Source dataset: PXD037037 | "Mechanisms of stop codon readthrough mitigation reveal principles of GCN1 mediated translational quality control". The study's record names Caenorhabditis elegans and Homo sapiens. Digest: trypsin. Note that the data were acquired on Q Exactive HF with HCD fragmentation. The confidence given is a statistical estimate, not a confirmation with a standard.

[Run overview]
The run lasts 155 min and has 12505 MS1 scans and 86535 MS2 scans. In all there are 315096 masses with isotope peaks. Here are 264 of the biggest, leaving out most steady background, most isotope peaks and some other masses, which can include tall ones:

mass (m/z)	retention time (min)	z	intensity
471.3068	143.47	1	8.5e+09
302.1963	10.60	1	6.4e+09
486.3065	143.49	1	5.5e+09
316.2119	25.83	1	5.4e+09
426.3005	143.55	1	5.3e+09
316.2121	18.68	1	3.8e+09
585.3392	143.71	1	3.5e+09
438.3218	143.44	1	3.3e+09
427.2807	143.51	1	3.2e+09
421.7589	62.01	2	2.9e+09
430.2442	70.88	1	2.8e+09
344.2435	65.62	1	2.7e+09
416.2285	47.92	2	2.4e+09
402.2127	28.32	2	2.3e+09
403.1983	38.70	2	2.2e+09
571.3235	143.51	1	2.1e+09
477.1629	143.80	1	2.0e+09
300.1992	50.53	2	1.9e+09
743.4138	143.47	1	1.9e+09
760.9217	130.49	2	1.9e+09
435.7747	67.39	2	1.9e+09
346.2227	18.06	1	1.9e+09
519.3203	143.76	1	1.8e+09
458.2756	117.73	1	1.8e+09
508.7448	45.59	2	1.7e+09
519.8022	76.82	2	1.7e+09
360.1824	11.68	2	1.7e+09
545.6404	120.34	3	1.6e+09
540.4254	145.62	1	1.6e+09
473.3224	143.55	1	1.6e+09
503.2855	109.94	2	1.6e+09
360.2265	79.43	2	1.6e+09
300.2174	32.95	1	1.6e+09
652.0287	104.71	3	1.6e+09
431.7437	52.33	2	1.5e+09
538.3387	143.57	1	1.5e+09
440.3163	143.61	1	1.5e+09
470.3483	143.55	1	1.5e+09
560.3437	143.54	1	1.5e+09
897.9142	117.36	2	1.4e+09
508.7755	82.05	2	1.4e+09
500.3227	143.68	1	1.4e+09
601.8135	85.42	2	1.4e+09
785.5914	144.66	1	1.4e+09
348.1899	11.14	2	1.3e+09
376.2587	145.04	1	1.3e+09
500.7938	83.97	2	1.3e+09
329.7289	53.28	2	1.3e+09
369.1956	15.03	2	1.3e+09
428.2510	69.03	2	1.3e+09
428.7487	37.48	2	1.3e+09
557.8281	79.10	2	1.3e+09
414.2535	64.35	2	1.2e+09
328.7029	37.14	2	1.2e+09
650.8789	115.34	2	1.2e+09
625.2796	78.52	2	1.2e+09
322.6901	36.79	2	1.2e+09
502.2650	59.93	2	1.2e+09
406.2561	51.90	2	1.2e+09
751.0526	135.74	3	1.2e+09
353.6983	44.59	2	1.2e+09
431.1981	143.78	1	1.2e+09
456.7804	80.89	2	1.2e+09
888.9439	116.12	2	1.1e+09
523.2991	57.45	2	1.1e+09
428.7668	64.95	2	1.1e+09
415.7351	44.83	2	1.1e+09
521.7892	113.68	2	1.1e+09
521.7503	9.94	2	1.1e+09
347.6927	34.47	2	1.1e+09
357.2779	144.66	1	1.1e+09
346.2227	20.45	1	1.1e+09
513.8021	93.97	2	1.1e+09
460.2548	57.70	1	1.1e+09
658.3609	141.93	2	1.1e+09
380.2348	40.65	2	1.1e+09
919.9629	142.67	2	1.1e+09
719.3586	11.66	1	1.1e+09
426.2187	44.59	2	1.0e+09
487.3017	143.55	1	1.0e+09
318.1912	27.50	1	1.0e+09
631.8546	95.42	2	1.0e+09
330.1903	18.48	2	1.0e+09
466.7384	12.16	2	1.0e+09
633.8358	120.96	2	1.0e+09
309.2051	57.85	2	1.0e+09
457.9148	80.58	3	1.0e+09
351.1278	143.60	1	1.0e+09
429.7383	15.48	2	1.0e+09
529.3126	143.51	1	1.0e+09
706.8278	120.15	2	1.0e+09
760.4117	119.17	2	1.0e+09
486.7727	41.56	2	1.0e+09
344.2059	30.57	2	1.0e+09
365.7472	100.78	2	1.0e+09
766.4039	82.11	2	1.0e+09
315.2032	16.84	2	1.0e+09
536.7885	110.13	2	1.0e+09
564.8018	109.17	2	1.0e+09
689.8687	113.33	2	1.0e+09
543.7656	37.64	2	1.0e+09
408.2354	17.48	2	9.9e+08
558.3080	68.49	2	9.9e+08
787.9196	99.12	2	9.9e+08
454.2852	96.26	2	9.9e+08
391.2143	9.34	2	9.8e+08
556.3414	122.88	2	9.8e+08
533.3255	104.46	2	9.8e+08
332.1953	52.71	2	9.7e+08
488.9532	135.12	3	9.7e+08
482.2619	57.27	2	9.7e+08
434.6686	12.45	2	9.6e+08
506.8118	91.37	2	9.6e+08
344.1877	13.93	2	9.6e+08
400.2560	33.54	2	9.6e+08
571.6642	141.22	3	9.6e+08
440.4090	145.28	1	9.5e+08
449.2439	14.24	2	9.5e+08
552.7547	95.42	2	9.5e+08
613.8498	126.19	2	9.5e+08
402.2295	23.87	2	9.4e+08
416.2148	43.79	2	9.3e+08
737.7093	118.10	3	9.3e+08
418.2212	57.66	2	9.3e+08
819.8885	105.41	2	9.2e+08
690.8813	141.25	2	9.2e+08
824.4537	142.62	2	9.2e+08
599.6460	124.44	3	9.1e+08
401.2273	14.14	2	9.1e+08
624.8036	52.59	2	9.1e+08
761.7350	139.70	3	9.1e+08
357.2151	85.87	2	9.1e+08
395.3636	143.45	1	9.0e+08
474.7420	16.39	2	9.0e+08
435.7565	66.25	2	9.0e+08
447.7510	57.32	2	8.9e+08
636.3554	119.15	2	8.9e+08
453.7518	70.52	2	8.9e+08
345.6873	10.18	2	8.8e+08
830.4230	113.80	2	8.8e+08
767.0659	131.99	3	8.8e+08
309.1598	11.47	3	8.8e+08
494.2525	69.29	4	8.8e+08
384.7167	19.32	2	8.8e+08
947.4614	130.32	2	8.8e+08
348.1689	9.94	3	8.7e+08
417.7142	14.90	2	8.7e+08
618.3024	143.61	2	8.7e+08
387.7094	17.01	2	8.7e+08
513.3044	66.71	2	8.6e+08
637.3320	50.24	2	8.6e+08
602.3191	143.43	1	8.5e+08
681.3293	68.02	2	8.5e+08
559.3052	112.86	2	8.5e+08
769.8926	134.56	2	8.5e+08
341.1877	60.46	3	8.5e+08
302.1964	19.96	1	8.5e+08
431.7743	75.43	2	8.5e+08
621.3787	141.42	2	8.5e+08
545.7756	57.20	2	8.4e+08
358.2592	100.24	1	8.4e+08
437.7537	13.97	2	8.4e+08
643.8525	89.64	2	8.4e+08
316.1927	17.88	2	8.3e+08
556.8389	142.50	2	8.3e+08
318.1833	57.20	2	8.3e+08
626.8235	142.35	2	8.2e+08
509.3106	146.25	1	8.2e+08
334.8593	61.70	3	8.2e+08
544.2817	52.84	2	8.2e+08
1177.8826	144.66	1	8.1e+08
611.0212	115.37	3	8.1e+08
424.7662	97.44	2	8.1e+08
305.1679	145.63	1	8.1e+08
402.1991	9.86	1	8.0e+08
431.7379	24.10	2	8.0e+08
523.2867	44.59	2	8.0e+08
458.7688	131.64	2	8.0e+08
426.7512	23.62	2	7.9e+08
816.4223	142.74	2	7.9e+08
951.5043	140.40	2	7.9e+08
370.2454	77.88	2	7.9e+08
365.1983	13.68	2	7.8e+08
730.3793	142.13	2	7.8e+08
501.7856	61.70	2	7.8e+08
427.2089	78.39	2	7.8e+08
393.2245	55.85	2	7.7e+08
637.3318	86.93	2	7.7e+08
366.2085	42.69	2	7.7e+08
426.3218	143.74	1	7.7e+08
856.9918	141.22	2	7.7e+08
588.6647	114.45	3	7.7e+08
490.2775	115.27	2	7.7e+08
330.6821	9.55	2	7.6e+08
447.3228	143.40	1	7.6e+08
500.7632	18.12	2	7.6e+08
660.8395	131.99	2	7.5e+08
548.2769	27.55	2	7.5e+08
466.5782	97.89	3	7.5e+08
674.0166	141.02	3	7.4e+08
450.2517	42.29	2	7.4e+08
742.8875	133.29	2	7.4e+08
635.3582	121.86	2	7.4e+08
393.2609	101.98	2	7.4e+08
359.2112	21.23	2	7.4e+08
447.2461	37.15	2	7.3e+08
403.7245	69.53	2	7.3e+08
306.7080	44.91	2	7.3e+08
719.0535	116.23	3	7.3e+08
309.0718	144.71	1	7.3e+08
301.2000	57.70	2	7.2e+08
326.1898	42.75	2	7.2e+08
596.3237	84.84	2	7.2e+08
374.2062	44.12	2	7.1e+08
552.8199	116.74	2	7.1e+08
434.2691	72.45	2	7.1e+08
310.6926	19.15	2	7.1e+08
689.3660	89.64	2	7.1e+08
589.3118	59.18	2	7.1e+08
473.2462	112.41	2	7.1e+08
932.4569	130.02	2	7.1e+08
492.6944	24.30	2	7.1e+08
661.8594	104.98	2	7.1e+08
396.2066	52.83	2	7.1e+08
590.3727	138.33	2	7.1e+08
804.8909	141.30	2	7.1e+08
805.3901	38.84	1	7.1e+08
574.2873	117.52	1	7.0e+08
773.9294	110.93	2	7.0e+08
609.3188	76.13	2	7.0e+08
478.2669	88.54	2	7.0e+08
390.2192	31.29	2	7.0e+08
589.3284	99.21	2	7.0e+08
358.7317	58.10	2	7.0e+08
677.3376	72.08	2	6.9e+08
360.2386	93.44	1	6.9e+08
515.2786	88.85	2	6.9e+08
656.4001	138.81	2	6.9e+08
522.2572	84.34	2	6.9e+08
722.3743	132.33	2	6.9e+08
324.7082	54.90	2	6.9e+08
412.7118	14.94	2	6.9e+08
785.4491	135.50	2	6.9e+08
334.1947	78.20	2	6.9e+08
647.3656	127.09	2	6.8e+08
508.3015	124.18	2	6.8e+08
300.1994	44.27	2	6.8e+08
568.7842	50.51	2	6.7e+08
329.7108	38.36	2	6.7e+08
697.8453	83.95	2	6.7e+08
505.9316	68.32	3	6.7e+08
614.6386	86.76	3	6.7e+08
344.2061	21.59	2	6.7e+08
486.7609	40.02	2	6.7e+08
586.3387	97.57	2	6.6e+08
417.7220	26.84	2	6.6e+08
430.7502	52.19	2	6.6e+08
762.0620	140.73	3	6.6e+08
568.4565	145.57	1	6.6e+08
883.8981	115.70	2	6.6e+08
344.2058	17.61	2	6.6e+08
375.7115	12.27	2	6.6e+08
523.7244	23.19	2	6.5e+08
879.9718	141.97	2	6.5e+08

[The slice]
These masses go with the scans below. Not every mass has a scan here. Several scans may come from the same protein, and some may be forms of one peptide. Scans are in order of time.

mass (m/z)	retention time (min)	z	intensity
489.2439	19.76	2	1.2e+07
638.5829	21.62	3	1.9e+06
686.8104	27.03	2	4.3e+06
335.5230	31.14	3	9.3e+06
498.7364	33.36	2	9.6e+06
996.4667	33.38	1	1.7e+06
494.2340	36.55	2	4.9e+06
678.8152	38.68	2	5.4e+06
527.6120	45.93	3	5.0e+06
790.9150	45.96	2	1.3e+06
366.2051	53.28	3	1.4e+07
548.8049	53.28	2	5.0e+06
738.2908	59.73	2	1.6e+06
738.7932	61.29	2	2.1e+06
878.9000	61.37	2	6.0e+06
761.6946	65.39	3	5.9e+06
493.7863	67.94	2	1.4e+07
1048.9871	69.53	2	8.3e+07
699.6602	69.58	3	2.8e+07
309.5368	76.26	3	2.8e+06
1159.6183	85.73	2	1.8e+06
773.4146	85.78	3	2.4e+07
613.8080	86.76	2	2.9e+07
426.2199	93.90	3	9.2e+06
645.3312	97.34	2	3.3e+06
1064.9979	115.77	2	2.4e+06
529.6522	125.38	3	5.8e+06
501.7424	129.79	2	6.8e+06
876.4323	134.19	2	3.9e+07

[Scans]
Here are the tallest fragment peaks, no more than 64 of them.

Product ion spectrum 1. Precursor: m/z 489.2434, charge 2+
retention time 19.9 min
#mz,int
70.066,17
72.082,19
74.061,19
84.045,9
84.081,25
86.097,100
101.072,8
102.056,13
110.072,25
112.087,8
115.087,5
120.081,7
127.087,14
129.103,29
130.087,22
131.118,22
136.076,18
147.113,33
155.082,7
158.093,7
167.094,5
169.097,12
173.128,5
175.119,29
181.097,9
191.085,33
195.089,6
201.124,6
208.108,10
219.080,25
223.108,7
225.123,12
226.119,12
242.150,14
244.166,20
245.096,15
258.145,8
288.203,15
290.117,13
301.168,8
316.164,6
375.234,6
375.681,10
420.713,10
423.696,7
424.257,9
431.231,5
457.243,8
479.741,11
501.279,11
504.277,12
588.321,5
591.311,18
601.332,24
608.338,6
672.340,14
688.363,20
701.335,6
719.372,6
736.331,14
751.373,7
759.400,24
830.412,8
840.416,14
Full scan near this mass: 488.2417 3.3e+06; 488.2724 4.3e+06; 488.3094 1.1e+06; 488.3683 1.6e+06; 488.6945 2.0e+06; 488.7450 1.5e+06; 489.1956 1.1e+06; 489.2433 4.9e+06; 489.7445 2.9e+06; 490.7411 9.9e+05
Assignments: y1 at 175.119 | y3 at 375.234 | y4 at 504.277 | y5 at 601.332 | y5^2 at 301.168 | y6 at 688.363 | y7 at 759.400 | b2 at 219.080 | b3 at 290.117 | y1-NH3 at 158.093 | b2-CH4SO at 155.082 | b3-CH4SO at 226.119 | a2 at 191.085 | precursor-CH4SO^2 at 457.243 | P immonium at 70.066 | V immonium at 72.082 | T immonium at 74.061 | E-H2O immonium at 84.045 | E immonium at 102.056 | R-NH3 immonium at 112.087
Rank 1: M[+15.9949]AASPETVR
Confidence: 90%
Lower-ranked matches: none in contention

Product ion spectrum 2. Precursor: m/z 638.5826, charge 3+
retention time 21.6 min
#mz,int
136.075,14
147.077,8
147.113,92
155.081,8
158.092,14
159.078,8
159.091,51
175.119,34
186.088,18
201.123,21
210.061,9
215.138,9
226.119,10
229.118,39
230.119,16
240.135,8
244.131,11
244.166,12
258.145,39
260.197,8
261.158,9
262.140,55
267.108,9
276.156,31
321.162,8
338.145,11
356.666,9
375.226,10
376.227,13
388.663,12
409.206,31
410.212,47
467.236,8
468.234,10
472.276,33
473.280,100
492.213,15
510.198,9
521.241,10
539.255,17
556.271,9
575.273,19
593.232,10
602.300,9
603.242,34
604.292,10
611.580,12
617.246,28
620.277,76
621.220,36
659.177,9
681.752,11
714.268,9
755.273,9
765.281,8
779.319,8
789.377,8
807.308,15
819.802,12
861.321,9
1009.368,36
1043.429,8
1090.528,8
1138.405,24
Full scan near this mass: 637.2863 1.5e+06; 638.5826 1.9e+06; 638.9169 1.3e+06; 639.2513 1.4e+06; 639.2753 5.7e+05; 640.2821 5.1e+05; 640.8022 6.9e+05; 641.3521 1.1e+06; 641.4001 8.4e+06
Assignments: no assignments
Rank 1: no reliable match

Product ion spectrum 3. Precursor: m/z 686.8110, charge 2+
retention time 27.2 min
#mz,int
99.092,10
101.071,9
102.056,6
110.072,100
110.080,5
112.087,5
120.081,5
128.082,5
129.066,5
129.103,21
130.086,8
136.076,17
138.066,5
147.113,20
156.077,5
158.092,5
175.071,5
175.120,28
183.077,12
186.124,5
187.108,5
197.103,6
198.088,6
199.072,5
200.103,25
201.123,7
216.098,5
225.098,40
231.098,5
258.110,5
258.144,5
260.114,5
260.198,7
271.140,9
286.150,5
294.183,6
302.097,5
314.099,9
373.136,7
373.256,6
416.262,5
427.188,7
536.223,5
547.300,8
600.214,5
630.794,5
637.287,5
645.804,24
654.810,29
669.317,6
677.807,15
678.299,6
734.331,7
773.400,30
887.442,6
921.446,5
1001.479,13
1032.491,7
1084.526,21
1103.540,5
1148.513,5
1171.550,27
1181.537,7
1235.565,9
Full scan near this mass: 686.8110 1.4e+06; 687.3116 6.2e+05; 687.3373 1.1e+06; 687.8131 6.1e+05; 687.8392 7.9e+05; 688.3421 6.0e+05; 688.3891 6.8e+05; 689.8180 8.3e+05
Assignments: y1 at 175.120 | y3 at 416.262 | y4 at 547.300 | y6 at 773.400 | y7 at 887.442 | y8 at 1001.479 | y9 at 1148.513 | y10 at 1235.565 | b2 at 225.098 | b5 at 600.214 | y1-NH3 at 158.092 | y2-NH3 at 286.150 | y9-CH4SO at 1084.526 | y10-CH4SO at 1171.550 | b5-CH4SO at 536.223 | a2 at 197.103 | precursor-CH4SO^2 at 654.810 | precursor-H2O^2 at 677.807 | precursor-NH3^2 at 678.299 | Q immonium at 101.071 | E immonium at 102.056 | H immonium at 110.072 | R-NH3 immonium at 112.087
Rank 1: HSM[+15.9949]NNPEMLQR
Confidence: 99%
Lower-ranked matches: none in contention

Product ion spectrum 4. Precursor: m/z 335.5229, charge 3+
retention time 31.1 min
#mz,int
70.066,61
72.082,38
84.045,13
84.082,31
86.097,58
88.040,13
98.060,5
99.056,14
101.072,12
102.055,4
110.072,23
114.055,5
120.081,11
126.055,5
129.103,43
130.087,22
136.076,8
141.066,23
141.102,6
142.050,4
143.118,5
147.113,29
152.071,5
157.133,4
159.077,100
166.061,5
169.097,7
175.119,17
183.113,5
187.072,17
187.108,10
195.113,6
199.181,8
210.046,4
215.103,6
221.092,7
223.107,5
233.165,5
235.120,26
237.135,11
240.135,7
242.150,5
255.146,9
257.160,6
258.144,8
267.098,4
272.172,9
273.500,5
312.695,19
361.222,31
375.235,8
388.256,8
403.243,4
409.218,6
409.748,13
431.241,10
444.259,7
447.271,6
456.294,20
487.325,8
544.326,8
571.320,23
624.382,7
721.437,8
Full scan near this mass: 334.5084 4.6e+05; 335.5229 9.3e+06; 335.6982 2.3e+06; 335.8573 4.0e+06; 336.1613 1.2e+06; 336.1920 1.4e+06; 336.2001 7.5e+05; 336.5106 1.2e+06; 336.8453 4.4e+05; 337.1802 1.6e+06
Assignments: y1 at 147.113 | y3 at 388.256 | y4 at 487.325 | y5 at 624.382 | y5^2 at 312.695 | y6 at 721.437 | y6^2 at 361.222 | y7^2 at 409.748 | y7^3 at 273.500 | b2 at 187.072 | y1-H2O at 129.103 | y1-NH3 at 130.087 | y2-H2O at 257.160 | y2-NH3 at 258.144 | a1 at 88.040 | a2 at 159.077 | int. AP-CO at 141.102 | int. AP at 169.097 | int. PP at 195.113 | int. PH at 235.120 | int. HV at 237.135 | int. LQ at 242.150 | int. PPHV at 431.241 | int. PHVL at 447.271 | int. PPHVL at 544.326 | P immonium at 70.066 | V immonium at 72.082 | Q-NH3 immonium at 84.045 | K-NH3 immonium at 84.082 | L/I immonium at 86.097 | Q immonium at 101.072 | H immonium at 110.072
Rank 1: DAPPHVLQK
Confidence: 99%
Lower-ranked matches: none in contention

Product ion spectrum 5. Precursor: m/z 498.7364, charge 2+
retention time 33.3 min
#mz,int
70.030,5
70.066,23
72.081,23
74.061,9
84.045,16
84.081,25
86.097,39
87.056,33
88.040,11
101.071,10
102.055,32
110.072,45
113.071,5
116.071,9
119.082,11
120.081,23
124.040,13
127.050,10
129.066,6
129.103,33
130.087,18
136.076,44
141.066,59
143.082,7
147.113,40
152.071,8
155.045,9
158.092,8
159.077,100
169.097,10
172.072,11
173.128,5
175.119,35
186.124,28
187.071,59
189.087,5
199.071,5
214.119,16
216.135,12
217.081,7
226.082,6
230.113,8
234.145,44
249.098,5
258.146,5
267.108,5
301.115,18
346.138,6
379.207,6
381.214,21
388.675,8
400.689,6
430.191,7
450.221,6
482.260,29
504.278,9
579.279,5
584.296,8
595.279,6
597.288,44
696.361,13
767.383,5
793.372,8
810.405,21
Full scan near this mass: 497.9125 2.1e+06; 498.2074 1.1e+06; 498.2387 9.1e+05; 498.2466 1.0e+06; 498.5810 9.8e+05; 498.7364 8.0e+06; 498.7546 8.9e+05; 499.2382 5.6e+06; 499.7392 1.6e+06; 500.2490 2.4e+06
Assignments: y1 at 147.113 | y2 at 234.145 | y3 at 381.214 | y4 at 482.260 | y5 at 597.288 | y6 at 696.361 | y7 at 810.405 | b2 at 187.071 | b3 at 301.115 | y1-H2O at 129.103 | y1-NH3 at 130.087 | y2-H2O at 216.135 | y5-H2O at 579.279 | y7-NH3 at 793.372 | a2 at 159.077 | int. NV-CO at 186.124 | int. DT-CO at 189.087 | int. DT-H2O at 199.071 | int. NV at 214.119 | int. DT at 217.081 | int. NVDT at 430.191 | V immonium at 72.081 | T immonium at 74.061 | E-H2O immonium at 84.045 | K-NH3 immonium at 84.081 | N immonium at 87.056 | D immonium at 88.040 | E immonium at 102.055 | F immonium at 120.081
Rank 1: GENVDTFSK
Confidence: 99%
Lower-ranked matches: none in contention

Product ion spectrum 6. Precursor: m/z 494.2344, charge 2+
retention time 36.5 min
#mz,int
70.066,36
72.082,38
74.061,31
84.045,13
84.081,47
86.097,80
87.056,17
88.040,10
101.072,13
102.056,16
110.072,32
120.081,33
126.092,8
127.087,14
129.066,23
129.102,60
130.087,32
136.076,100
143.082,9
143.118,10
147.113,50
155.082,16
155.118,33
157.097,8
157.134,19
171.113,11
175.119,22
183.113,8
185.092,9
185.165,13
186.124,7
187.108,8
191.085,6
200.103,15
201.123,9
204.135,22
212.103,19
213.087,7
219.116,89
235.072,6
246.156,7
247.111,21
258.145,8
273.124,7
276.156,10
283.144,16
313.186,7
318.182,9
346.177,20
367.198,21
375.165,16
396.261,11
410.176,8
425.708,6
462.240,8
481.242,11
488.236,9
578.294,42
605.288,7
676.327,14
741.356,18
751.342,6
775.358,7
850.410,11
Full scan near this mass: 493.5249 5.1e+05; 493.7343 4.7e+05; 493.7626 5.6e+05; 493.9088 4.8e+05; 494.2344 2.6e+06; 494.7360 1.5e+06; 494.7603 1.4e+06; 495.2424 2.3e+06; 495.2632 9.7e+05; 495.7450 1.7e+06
Assignments: y1 at 147.113 | y2 at 204.135 | y3 at 367.198 | y4 at 481.242 | y5 at 578.294 | y6 at 741.356 | b2 at 247.111 | b3 at 410.176 | y1-H2O at 129.102 | y1-NH3 at 130.087 | y2-H2O at 186.124 | y2-NH3 at 187.108 | b2-CH4SO at 183.113 | b3-CH4SO at 346.177 | a2 at 219.116 | int. YPN at 375.165 | P immonium at 70.066 | V immonium at 72.082 | K-NH3 immonium at 84.081 | N immonium at 87.056 | Y immonium at 136.076
Rank 1: M[+15.9949]VYPNYGK
Confidence: 99%
Lower-ranked matches: none in contention

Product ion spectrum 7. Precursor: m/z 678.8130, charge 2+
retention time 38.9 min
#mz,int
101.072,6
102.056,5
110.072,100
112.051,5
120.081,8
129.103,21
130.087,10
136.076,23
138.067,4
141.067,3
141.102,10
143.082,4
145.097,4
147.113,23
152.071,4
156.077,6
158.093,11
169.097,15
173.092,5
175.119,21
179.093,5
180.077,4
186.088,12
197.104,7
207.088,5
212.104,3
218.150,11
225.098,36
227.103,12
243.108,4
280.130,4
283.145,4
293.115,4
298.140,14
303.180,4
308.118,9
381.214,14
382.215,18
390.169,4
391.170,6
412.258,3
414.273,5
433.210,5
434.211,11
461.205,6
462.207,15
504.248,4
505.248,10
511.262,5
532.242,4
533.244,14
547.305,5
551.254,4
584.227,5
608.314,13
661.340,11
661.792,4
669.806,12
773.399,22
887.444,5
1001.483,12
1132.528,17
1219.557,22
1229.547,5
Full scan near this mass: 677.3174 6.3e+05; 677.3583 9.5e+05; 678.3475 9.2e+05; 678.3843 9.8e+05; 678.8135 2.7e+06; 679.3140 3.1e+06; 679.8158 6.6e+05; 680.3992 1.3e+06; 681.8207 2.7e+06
Compared with scan 3, the neutral mass is about 16.00 Da lighter. Recurring here: scan 3's b2, y1, y4, y6, y7 and y8. Shifted by that mass: that scan's b5 to 584.227, y9 to 1132.528, y10 to 1219.557.
Assignments: y1 at 175.119 | y2 at 303.180 | y4 at 547.305 | y6 at 773.399 | y7 at 887.444 | y8 at 1001.483 | y9 at 1132.528 | y10 at 1219.557 | b2 at 225.098 | b5 at 584.227 | y1-NH3 at 158.093 | b2-H2O at 207.088 | a2 at 197.104 | precursor-H2O^2 at 669.806 | int. NP at 212.104 | int. PE at 227.103 | Q immonium at 101.072 | E immonium at 102.056 | H immonium at 110.072
Rank 1: HSMNNPEMLQR
Confidence: 99%
Lower-ranked matches: none in contention

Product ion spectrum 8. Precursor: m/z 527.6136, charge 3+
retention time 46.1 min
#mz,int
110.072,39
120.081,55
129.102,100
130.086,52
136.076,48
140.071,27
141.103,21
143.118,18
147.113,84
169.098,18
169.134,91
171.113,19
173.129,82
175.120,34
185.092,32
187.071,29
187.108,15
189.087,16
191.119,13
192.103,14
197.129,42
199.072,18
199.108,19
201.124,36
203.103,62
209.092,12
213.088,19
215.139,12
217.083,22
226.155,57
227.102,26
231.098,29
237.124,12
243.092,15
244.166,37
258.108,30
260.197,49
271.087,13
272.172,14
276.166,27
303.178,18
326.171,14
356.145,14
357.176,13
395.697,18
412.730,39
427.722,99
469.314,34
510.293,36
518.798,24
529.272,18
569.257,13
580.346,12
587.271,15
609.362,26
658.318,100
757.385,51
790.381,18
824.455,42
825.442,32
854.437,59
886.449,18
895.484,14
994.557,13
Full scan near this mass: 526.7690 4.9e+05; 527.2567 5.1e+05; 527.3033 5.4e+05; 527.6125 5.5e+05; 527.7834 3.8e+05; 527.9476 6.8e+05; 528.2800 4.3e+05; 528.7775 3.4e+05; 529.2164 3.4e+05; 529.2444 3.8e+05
Assignments: y1 at 147.113 | y2 at 244.166 | y4 at 469.314 | y7 at 824.455 | y7^2 at 412.730 | y8 at 895.484 | y9 at 994.557 | b2 at 231.098 | b6 at 587.271 | b9 at 854.437 | y1-H2O at 129.102 | y1-NH3 at 130.086 | y2-H2O at 226.155 | y5-H2O at 580.346 | b2-H2O at 213.088 | b6-H2O at 569.257 | a2 at 203.103 | int. GEA at 258.108 | int. PEE at 356.145 | int. GEAV at 357.176
Rank 1: TEGEAVVAPEEPKPK
Confidence: 99%
Lower-ranked matches: none in contention

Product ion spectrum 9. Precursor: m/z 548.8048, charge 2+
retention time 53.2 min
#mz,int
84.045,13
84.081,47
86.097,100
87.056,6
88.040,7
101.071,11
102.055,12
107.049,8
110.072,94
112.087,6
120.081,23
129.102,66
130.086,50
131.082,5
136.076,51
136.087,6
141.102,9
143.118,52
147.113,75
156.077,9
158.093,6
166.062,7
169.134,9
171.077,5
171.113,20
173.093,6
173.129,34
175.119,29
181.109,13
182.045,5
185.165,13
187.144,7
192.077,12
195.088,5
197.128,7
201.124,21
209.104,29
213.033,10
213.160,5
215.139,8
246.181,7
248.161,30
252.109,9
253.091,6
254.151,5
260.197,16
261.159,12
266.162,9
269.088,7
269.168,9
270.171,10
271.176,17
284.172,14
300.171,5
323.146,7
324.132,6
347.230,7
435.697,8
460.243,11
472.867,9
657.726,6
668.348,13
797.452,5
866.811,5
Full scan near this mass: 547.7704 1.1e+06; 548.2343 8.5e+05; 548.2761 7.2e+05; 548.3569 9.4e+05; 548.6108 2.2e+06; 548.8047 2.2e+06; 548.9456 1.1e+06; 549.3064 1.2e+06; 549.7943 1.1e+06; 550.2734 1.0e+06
Assignments: y1 at 147.113 | y2 at 260.197 | y7 at 797.452 | b2 at 171.113 | y1-H2O at 129.102 | y1-NH3 at 130.086 | a2 at 143.118 | int. EGH at 324.132 | E-H2O immonium at 84.045 | K-NH3 immonium at 84.081 | L/I immonium at 86.097 | E immonium at 102.055 | H immonium at 110.072
Rank 1: GIEGHTIELK
Confidence: 90%
Lower-ranked matches: none in contention

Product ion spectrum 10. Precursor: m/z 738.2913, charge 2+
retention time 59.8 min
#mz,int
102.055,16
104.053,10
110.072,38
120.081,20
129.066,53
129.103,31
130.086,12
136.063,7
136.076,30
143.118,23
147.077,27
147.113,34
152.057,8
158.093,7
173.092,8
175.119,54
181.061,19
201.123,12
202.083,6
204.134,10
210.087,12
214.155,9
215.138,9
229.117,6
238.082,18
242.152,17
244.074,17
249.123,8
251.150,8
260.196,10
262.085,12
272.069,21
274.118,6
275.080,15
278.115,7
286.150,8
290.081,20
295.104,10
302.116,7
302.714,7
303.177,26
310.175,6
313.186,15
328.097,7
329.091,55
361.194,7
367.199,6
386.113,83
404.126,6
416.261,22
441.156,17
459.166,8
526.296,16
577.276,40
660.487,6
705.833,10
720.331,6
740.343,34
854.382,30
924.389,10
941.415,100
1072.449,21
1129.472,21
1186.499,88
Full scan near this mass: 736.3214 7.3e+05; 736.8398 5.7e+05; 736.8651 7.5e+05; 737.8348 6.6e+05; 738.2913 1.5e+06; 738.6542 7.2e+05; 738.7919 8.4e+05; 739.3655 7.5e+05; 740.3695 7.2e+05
Assignments: y1 at 175.119 | y4 at 577.276 | y5 at 740.343 | y6 at 854.382 | y7 at 941.415 | y8 at 1072.449 | y9 at 1129.472 | y10 at 1186.499 | b2 at 290.081 | b4 at 404.126 | y1-NH3 at 158.093 | y2-H2O at 286.150 | y7-NH3 at 924.389 | b2-H2O at 272.069 | b3-H2O at 329.091 | b4-H2O at 386.113 | a1 at 102.055 | a2 at 262.085 | int. SN at 202.083 | int. C[+57.0215]GG at 275.080 | int. NY at 278.115 | M immonium at 104.053 | Y immonium at 136.076
Rank 1: EC[+57.0215]GGMSNYC[+57.0215]IQ[+0.9840]R
Confidence: 50%
Lower-ranked matches: EC[+57.0215]GGMSN[+0.9840]YC[+57.0215]IQR (10%)

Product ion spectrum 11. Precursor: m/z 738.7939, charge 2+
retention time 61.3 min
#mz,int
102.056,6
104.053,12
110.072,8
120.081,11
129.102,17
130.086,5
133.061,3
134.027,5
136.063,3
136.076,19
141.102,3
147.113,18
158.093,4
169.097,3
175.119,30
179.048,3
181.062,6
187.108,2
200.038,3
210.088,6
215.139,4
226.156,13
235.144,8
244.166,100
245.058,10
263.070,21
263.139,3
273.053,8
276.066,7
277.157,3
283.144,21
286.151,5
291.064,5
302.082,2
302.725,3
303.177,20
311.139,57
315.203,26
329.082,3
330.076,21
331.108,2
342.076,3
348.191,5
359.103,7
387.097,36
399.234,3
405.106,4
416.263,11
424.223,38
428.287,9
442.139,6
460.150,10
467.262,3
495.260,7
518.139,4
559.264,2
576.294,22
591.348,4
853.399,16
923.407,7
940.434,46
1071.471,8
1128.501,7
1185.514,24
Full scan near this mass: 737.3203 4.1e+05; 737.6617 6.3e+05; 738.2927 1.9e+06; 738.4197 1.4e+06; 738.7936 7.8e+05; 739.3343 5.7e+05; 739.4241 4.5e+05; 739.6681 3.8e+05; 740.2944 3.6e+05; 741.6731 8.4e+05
Assignments: y1 at 175.119 | y2 at 303.177 | y3 at 416.263 | y4 at 576.294 | y6 at 853.399 | y7 at 940.434 | y8 at 1071.471 | y9 at 1128.501 | y10 at 1185.514 | y1-NH3 at 158.093 | y2-NH3 at 286.151 | y3-NH3 at 399.234 | y4-NH3 at 559.264 | y7-NH3 at 923.407 | a1 at 102.056 | M immonium at 104.053 | Y immonium at 136.076
Rank 1: EC[+57.0215]GGMSNYC[+57.0215]IQR picked at isotope +2
Confidence: 90%
Lower-ranked matches: none in contention

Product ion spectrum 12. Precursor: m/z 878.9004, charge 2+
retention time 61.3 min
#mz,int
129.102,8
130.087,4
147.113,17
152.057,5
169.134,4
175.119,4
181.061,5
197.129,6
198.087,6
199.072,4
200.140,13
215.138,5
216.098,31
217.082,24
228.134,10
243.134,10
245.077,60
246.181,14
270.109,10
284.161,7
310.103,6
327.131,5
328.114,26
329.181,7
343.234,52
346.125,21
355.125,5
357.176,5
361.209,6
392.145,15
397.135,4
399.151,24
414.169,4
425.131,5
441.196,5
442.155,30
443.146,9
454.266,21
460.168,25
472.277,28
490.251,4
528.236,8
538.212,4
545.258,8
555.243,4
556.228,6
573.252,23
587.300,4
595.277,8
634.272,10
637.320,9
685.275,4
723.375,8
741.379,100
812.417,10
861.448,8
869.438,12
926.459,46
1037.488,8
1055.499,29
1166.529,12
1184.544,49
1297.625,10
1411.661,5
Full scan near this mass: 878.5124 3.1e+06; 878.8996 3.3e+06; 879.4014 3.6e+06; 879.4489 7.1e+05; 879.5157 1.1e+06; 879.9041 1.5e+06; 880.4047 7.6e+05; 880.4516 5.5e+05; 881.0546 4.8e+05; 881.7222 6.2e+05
Assignments: y1 at 147.113 | y2 at 246.181 | y3 at 343.234 | y4 at 472.277 | y5 at 587.300 | y7 at 741.379 | y8 at 812.417 | y9 at 869.438 | y10 at 926.459 | y11 at 1055.499 | y12 at 1184.544 | y13 at 1297.625 | y14 at 1411.661 | b2 at 245.077 | b3 at 346.125 | b4 at 460.168 | b5 at 573.252 | y1-H2O at 129.102 | y1-NH3 at 130.087 | y4-H2O at 454.266 | y11-H2O at 1037.488 | y12-H2O at 1166.529 | b3-H2O at 328.114 | b4-H2O at 442.155 | b4-NH3 at 443.146 | b5-H2O at 555.243 | b5-NH3 at 556.228 | b6-NH3 at 685.275 | a2 at 217.082 | a5 at 545.258 | int. PV-CO at 169.134 | int. PV at 197.129 | int. TN-H2O at 198.087 | int. NI-CO at 200.140 | int. IE-CO at 215.138 | int. TN at 216.098 | int. NI at 228.134 | int. IE at 243.134 | int. PGD at 270.109 | int. TNI at 329.181 | int. NIE at 357.176 | int. PGDE at 399.151 | int. DEPV at 441.196
Rank 1: DETNIEEGGAPGDEPVK
Confidence: 99%
Lower-ranked matches: none in contention

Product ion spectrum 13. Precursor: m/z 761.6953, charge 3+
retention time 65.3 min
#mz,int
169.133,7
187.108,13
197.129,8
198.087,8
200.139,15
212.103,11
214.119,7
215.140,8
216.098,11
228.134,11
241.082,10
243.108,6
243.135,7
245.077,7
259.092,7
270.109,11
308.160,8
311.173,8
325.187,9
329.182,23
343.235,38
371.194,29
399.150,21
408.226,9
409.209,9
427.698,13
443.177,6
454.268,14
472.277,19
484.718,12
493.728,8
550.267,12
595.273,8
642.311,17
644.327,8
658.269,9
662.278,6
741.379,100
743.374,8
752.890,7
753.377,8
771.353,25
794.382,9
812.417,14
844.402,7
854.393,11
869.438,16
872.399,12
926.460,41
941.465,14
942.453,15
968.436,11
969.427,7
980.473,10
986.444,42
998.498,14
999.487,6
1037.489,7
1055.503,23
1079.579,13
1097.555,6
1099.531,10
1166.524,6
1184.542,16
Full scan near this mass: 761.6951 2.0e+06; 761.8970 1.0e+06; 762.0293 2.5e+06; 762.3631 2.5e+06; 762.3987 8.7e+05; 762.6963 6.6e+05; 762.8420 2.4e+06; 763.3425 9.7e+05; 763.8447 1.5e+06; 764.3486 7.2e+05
Against scan 12, this peptide measures about 526.28 Da heavier. Recurring here: that scan's y3, y4, y7, y8, y9, y10, y11 and y12. Moved by the same mass: that scan's b2 to 771.353 (b7 here), b3 to 872.399 (b8 here), b4 to 986.444 (b9 here), b5 to 1099.531 (b10 here).
Assignments: y3 at 343.235 | y4 at 472.277 | y6 at 644.327 | y7 at 741.379 | y7^2 at 371.194 | y8 at 812.417 | y9 at 869.438 | y10 at 926.460 | y11 at 1055.503 | y12 at 1184.542 | b3 at 329.182 | b6 at 642.311 | b7 at 771.353 | b8 at 872.399 | b9 at 986.444 | b9^2 at 493.728 | b10 at 1099.531 | b10^2 at 550.267 | y4-H2O at 454.268 | y11-H2O at 1037.489 | y12-H2O at 1166.524 | b3-H2O at 311.173 | b4-H2O at 408.226 | b4-NH3 at 409.209 | b8-H2O at 854.393 | b8-H2O^2 at 427.698 | b9-H2O at 968.436 | b9-NH3 at 969.427 | b9-H2O^2 at 484.718 | a8 at 844.402 | int. PV-CO at 169.133 | int. PV at 197.129 | int. TN-H2O at 198.087 | int. NI-CO at 200.139 | int. IE-CO at 215.140 | int. TN at 216.098 | int. NI at 228.134 | int. EE-H2O at 241.082 | int. IE at 243.135 | int. DE at 245.077 | int. EE at 259.092 | int. PGD at 270.109 | int. PGDE at 399.150 | int. PTDE at 443.177 | int. PGDEPV at 595.273 | int. PTDETN at 658.269
Rank 1: K[+58.0055]AAPTDETNIEEGGAPGDEPVK
Confidence: 75%
Lower-ranked matches: none in contention

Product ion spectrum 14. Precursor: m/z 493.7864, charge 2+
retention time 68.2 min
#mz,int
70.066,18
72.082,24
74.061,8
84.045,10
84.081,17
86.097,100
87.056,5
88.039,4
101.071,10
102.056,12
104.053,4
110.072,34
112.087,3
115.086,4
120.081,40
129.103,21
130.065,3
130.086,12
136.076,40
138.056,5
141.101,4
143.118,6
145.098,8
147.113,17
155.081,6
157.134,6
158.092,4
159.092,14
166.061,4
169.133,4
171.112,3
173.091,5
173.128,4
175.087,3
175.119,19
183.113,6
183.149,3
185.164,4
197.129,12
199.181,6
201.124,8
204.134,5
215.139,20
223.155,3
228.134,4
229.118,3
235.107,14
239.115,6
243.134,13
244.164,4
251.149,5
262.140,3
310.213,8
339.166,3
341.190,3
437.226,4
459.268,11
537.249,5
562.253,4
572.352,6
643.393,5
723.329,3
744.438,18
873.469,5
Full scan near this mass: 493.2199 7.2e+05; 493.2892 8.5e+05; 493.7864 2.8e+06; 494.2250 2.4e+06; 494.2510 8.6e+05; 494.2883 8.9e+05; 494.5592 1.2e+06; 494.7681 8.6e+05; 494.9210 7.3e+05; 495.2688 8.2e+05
Assignments: y1 at 175.119 | y4 at 459.268 | y5 at 572.352 | y6 at 643.393 | y7 at 744.438 | b2 at 243.134 | y1-NH3 at 158.092 | a2 at 215.139 | T immonium at 74.061 | E-H2O immonium at 84.045 | L/I immonium at 86.097 | N immonium at 87.056 | E immonium at 102.056 | R-NH3 immonium at 112.087
Rank 1: IETALGLNR
Confidence: 99%
Lower-ranked matches: none in contention

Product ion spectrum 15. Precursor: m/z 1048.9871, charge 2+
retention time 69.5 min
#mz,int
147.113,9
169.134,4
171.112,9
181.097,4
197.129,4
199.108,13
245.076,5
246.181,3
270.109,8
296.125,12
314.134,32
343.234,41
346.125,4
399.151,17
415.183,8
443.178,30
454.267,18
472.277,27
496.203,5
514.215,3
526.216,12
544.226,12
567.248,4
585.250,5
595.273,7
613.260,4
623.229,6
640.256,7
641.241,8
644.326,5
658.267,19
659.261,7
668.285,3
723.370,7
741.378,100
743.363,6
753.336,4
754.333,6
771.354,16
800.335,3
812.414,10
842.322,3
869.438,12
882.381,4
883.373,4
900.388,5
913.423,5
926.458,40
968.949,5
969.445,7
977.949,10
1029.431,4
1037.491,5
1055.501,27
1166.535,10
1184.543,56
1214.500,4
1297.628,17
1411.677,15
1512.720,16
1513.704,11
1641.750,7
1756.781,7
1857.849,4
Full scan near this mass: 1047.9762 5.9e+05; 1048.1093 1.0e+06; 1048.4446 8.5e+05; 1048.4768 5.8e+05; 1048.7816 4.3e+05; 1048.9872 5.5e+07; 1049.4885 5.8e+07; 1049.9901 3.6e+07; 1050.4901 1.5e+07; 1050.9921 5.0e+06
Relative to scan 12, this peptide measures about 340.17 Da heavier. Shared peaks include that scan's y7, y8, y9, y10, y11, y12, y13 and y14. Moved by the same mass: that scan's b2 to 585.250 (b6 here), b4 to 800.335 (b8 here), b5 to 913.423 (b9 here).
Assignments: y1 at 147.113 | y2 at 246.181 | y3 at 343.234 | y4 at 472.277 | y6 at 644.326 | y7 at 741.378 | y8 at 812.414 | y9 at 869.438 | y10 at 926.458 | y11 at 1055.501 | y12 at 1184.543 | y13 at 1297.628 | y14 at 1411.677 | y15 at 1512.720 | y16 at 1641.750 | y17 at 1756.781 | y18 at 1857.849 | y19^2 at 977.949 | b6 at 585.250 | b8 at 800.335 | b9 at 913.423 | y4-H2O at 454.267 | y7-H2O at 723.370 | y11-H2O at 1037.491 | y12-H2O at 1166.535 | y19-H2O^2 at 968.949 | y19-NH3^2 at 969.445 | b7-H2O at 668.285 | int. PV-CO at 169.134 | int. PT-CO at 171.112 | int. PT-H2O at 181.097 | int. PV at 197.129 | int. PT at 199.108 | int. DE at 245.076 | int. PGD at 270.109 | int. PTD-H2O at 296.125 | int. PTD at 314.134 | int. TDE at 346.125 | int. PGDE at 399.151 | int. PTDE at 443.178 | int. PGDEP at 496.203 | int. PTDET at 544.226 | int. PGDEPV at 595.273 | int. PTDETN at 658.267
Rank 1: AAPTDETNIEEGGAPGDEPVK
Confidence: 99%
Lower-ranked matches: none in contention

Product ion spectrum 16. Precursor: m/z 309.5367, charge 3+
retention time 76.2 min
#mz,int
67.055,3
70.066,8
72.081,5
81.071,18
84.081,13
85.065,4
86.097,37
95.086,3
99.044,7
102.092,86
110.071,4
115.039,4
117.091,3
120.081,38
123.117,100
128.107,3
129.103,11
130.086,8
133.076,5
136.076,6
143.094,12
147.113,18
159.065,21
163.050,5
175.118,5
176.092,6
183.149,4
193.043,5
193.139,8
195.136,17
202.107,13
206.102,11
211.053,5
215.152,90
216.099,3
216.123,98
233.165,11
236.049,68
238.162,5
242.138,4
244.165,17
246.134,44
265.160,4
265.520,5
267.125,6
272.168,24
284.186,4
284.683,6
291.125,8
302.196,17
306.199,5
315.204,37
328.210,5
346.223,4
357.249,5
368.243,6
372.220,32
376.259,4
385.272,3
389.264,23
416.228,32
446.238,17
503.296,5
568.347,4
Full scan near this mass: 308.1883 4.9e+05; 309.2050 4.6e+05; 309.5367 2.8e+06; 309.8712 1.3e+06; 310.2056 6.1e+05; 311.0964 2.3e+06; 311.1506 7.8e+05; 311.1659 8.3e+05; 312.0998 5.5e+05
Assignments: no assignments
Rank 1: no reliable match

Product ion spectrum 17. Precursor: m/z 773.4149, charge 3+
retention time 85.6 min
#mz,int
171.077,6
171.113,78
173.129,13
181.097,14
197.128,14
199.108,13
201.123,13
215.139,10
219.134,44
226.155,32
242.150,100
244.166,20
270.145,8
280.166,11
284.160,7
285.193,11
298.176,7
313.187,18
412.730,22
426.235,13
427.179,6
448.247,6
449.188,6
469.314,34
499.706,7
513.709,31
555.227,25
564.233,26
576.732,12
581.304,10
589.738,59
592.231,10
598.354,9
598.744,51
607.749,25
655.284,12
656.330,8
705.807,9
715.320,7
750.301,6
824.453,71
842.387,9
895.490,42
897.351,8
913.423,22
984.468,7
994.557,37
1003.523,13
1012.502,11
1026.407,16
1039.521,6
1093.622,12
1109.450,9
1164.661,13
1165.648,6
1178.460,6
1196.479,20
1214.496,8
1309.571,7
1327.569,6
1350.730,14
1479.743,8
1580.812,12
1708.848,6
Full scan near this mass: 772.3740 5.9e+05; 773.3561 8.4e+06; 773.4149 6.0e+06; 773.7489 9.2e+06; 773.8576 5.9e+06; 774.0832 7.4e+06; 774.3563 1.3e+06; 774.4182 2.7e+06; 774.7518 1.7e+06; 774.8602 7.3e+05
Compared with scan 8, the neutral mass is about 737.40 Da heavier. Recurring here: scan 8's y2, y4, y7, y7^2, y8 and y9.
Assignments: y2 at 244.166 | y4 at 469.314 | y5 at 598.354 | y7 at 824.453 | y7^2 at 412.730 | y8 at 895.490 | y8^2 at 448.247 | y9 at 994.557 | y10 at 1093.622 | y11 at 1164.661 | y13 at 1350.730 | y15 at 1580.812 | y19^2 at 1003.523 | b2 at 171.113 | b3 at 242.150 | b4 at 313.187 | y2-H2O at 226.155 | a4 at 285.193 | int. TV-CO at 173.129 | int. PT-H2O at 181.097 | int. PT at 199.108 | int. TV at 201.123 | int. APT at 270.145 | int. PTV-H2O at 280.166 | int. PTV at 298.176 | int. PTVQ at 426.235
Rank 1: AVAAPTVQTEGEAVVAPEEPKPK
Confidence: 99%
Lower-ranked matches: none in contention

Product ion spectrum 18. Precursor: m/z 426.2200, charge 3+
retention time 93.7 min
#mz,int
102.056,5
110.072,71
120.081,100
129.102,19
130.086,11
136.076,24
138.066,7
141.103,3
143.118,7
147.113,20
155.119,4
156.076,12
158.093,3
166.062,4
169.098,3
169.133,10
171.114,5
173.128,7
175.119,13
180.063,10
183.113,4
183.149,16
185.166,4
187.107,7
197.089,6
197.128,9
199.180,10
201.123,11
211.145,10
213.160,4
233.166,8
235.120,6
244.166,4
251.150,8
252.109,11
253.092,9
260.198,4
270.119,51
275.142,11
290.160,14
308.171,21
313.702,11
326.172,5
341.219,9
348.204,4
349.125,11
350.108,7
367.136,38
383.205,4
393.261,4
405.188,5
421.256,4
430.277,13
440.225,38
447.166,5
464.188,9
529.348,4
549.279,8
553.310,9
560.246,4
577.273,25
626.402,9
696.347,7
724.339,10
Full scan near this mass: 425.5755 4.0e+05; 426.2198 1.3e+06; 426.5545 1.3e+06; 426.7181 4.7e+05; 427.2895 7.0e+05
Assignments: y2 at 270.119 | y3 at 383.205 | y4 at 440.225 | y5 at 553.310 | b3 at 367.136 | b4 at 464.188 | b5 at 577.273 | b6 at 724.339 | y2-H2O at 252.109 | y2-NH3 at 253.092 | b3-H2O at 349.125 | b3-NH3 at 350.108 | b4-NH3 at 447.166 | b5-NH3 at 560.246 | a5 at 549.279 | a6 at 696.347 | int. IG-CO at 143.118 | int. IG at 171.114 | int. PL-CO at 183.149 | int. PL at 211.145 | int. HP at 235.120 | int. IH at 251.150 | int. GIH at 308.171 | int. HPL at 348.204 | int. IGIH at 421.256 | H immonium at 110.072 | F immonium at 120.081
Rank 1: DNHPLFIGIHN
Confidence: 99%
Lower-ranked matches: none in contention

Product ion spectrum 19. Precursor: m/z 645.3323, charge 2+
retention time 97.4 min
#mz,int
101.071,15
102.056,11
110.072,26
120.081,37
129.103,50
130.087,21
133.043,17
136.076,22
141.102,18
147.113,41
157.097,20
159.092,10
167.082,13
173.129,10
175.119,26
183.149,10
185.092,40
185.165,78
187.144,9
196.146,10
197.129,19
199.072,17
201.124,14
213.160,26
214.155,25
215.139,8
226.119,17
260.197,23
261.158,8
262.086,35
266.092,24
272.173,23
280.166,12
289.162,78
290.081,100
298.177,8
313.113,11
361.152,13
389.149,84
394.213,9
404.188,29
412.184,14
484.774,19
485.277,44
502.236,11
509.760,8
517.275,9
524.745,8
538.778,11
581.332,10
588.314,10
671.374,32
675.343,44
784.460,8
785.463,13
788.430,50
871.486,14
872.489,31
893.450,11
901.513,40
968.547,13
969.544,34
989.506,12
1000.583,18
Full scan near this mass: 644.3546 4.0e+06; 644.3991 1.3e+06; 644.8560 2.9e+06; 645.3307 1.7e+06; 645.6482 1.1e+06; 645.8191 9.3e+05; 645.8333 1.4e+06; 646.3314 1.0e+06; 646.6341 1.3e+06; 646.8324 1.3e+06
Assignments: y1 at 175.119 | y3 at 289.162 | y4 at 404.188 | y5 at 517.275 | y6 at 588.314 | y7 at 675.343 | y8 at 788.430 | y9 at 901.513 | y10 at 1000.583 | b2 at 290.081 | b3 at 389.149 | b4 at 502.236 | a1 at 133.043 | a2 at 262.086 | a3 at 361.152 | E immonium at 102.056
Rank 1: C[+57.0215]EVIISALN[+0.9840]GGR
Confidence: 99%
Lower-ranked matches: none in contention

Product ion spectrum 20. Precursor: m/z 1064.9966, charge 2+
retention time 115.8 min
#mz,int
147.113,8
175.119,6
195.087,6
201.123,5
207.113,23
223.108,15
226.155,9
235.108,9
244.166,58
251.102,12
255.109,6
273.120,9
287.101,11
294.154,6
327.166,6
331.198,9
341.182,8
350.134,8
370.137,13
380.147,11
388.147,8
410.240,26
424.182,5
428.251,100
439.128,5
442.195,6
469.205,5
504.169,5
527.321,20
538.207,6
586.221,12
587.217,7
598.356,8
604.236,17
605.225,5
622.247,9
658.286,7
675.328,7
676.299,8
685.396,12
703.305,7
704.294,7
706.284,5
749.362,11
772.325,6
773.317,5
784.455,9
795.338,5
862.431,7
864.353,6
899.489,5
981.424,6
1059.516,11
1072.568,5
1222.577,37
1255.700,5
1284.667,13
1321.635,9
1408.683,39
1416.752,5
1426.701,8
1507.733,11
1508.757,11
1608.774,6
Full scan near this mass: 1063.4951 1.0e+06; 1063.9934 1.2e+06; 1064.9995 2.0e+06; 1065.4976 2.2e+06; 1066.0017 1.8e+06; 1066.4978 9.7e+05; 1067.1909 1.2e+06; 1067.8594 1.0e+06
Assignments: y1 at 147.113 | y2 at 244.166 | y3 at 331.198 | y4 at 428.251 | y5 at 527.321 | y6 at 598.356 | y7 at 685.396 | y8 at 784.455 | y9 at 899.489 | y10 at 1059.516 | y11 at 1222.577 | y12 at 1321.635 | y13 at 1408.683 | y14 at 1507.733 | y15 at 1608.774 | b2 at 235.108 | b3 at 350.134 | b6 at 622.247 | y2-H2O at 226.155 | y4-H2O at 410.240 | b5-NH3 at 504.169 | b6-H2O at 604.236 | b6-NH3 at 605.225 | b7-H2O at 703.305 | b7-NH3 at 704.294 | a2 at 207.113 | int. TV at 201.123 | int. GNT-H2O at 255.109 | int. GNT at 273.120 | int. DGN at 287.101 | int. DGNT at 388.147 | int. YC[+57.0215]D at 439.128
Rank 1: SFDGNTVSVYC[+57.0215]DVSAVPSPK
Confidence: 99%
Lower-ranked matches: none in contention

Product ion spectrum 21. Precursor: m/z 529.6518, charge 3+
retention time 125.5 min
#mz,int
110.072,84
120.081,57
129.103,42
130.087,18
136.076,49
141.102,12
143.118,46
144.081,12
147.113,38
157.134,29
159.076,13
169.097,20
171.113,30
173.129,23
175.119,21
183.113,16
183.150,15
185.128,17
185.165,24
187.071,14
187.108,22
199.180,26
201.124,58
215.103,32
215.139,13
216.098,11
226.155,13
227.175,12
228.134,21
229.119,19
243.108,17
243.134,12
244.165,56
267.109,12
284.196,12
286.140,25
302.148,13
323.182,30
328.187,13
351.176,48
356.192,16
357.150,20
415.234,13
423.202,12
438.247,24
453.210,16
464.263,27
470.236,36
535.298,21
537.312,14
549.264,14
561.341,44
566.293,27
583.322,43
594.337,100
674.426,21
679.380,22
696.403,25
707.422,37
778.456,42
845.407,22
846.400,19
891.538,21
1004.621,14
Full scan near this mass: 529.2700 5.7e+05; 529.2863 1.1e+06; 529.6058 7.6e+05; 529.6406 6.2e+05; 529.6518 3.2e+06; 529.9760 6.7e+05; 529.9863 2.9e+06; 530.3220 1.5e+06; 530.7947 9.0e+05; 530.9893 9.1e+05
Assignments: y1 at 147.113 | y2 at 244.165 | y4 at 438.247 | y5 at 537.312 | y6 at 594.337 | y7 at 707.422 | y8 at 778.456 | y9 at 891.538 | y10 at 1004.621 | b2 at 228.134 | b4 at 470.236 | b5 at 583.322 | b6 at 696.403 | y1-H2O at 129.103 | y1-NH3 at 130.087 | y2-H2O at 226.155 | b4-NH3 at 453.210 | b5-NH3 at 566.293 | b6-NH3 at 679.380 | int. GVGH at 351.176 | int. NQL at 356.192 | int. NNQ at 357.150 | H immonium at 110.072
Rank 1: INNQLLIALGVGHPK
Confidence: 99%
Lower-ranked matches: none in contention

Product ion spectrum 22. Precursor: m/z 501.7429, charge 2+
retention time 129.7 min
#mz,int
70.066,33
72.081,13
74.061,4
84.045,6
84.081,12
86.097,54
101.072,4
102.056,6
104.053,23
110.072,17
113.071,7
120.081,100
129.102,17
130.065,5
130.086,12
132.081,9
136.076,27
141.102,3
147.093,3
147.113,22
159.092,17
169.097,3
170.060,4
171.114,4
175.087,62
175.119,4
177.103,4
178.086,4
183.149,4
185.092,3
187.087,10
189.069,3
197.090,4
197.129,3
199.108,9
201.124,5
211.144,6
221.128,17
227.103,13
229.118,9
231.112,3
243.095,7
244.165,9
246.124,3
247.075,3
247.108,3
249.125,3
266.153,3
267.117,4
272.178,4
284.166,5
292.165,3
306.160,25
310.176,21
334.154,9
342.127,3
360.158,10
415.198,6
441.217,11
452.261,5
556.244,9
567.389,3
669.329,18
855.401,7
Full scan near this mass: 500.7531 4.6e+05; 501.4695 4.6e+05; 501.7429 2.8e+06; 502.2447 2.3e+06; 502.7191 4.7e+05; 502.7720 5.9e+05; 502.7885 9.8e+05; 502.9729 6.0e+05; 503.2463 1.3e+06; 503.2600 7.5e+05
Assignments: y1 at 147.113 | y2 at 310.176 | y3 at 441.217 | y4 at 556.244 | y5 at 669.329 | y6 at 855.401 | b2 at 334.154 | y1-H2O at 129.102 | y1-NH3 at 130.086 | y2-H2O at 292.165 | a2 at 306.160 | int. LD-CO at 201.124 | int. LD at 229.118 | int. DM at 247.075 | int. LDM at 360.158 | int. WLD at 415.198 | K-NH3 immonium at 84.081 | L/I immonium at 86.097 | M immonium at 104.053 | F immonium at 120.081 | Y immonium at 136.076 | W immonium at 159.092
Rank 1: FWLDMYK
Confidence: 99%
Lower-ranked matches: none in contention

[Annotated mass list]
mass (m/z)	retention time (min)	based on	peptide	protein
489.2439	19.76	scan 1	M[+15.9949]AASPETVR	eelo-2
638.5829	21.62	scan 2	unknown	-
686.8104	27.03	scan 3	HSM[+15.9949]NNPEMLQR	sup-26
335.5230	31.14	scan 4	DAPPHVLQK	eelo-2
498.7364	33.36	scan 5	GENVDTFSK	mvk-1
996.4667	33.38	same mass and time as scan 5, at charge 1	GENVDTFSK	mvk-1
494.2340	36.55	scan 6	M[+15.9949]VYPNYGK	ncam-1
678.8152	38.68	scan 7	HSMNNPEMLQR	sup-26
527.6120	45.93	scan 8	TEGEAVVAPEEPKPK	cav-1
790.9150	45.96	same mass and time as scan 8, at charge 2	TEGEAVVAPEEPKPK	cav-1
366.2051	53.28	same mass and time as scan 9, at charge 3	GIEGHTIELK	ncam-1
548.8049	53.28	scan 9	GIEGHTIELK	ncam-1
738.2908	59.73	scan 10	EC[+57.0215]GGMSNYC[+57.0215]IQ[+0.9840]R (uncertain)	Activin_recp domain-containing protein (Q7YZG3), if the peptide is right
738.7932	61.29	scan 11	EC[+57.0215]GGMSNYC[+57.0215]IQR picked at isotope +2	Activin_recp domain-containing protein (Q7YZG3)
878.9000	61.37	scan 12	DETNIEEGGAPGDEPVK	cav-1
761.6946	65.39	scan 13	K[+58.0055]AAPTDETNIEEGGAPGDEPVK (uncertain)	cav-1, if the peptide is right
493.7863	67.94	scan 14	IETALGLNR	srp-6
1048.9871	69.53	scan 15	AAPTDETNIEEGGAPGDEPVK	cav-1
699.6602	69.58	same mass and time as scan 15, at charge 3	AAPTDETNIEEGGAPGDEPVK	cav-1
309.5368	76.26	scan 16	unknown	-
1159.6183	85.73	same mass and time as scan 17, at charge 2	AVAAPTVQTEGEAVVAPEEPKPK	cav-1
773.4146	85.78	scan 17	AVAAPTVQTEGEAVVAPEEPKPK	cav-1
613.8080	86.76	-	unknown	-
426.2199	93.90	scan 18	DNHPLFIGIHN	srp-6
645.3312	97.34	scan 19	C[+57.0215]EVIISALN[+0.9840]GGR	sup-26
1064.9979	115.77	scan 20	SFDGNTVSVYC[+57.0215]DVSAVPSPK	ncam-1
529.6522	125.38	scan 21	INNQLLIALGVGHPK	mvk-1
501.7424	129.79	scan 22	FWLDMYK	eelo-2
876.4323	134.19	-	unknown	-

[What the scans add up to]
- Scans 1, 4 and 22: 3 peptides of Peptidase M3A/M3B catalytic domain-containing protein (eelo-2, O62512). These scans cover residues 265-273, 360-368 and 650-656 of its 772 residues.
- Scans 3, 7 and 19: 2 peptides of RRM domain-containing protein (sup-26, D5MCR3). These scans cover residues 282-293 and 317-327 of its 476 residues.
- Scans 5 and 21: 2 peptides of GHMP kinase C-terminal domain-containing protein (mvk-1, A0A8S4QB65). These scans cover residues 618-626 and 633-647 of its 737 residues.
- Scans 6, 9 and 20: 3 peptides of NCAM (Neural cell adhesion molecule) homolog (ncam-1, Q8MQ86). These scans cover residues 254-263, 517-536 and 612-619 of its 955 residues.
- Scans 8, 12, 15 and 17: 4 peptides of Caveolin-1 (cav-1, Q94051). These scans cover residues 19-41 and 52-72 of its 235 residues. Scan 13 may belong here too.
- Scans 14 and 18: 2 peptides of Serine or cysteine protease inhibitor (srp-6, G5EFH4). These scans cover residues 277-285 and 365-375 of its 375 residues.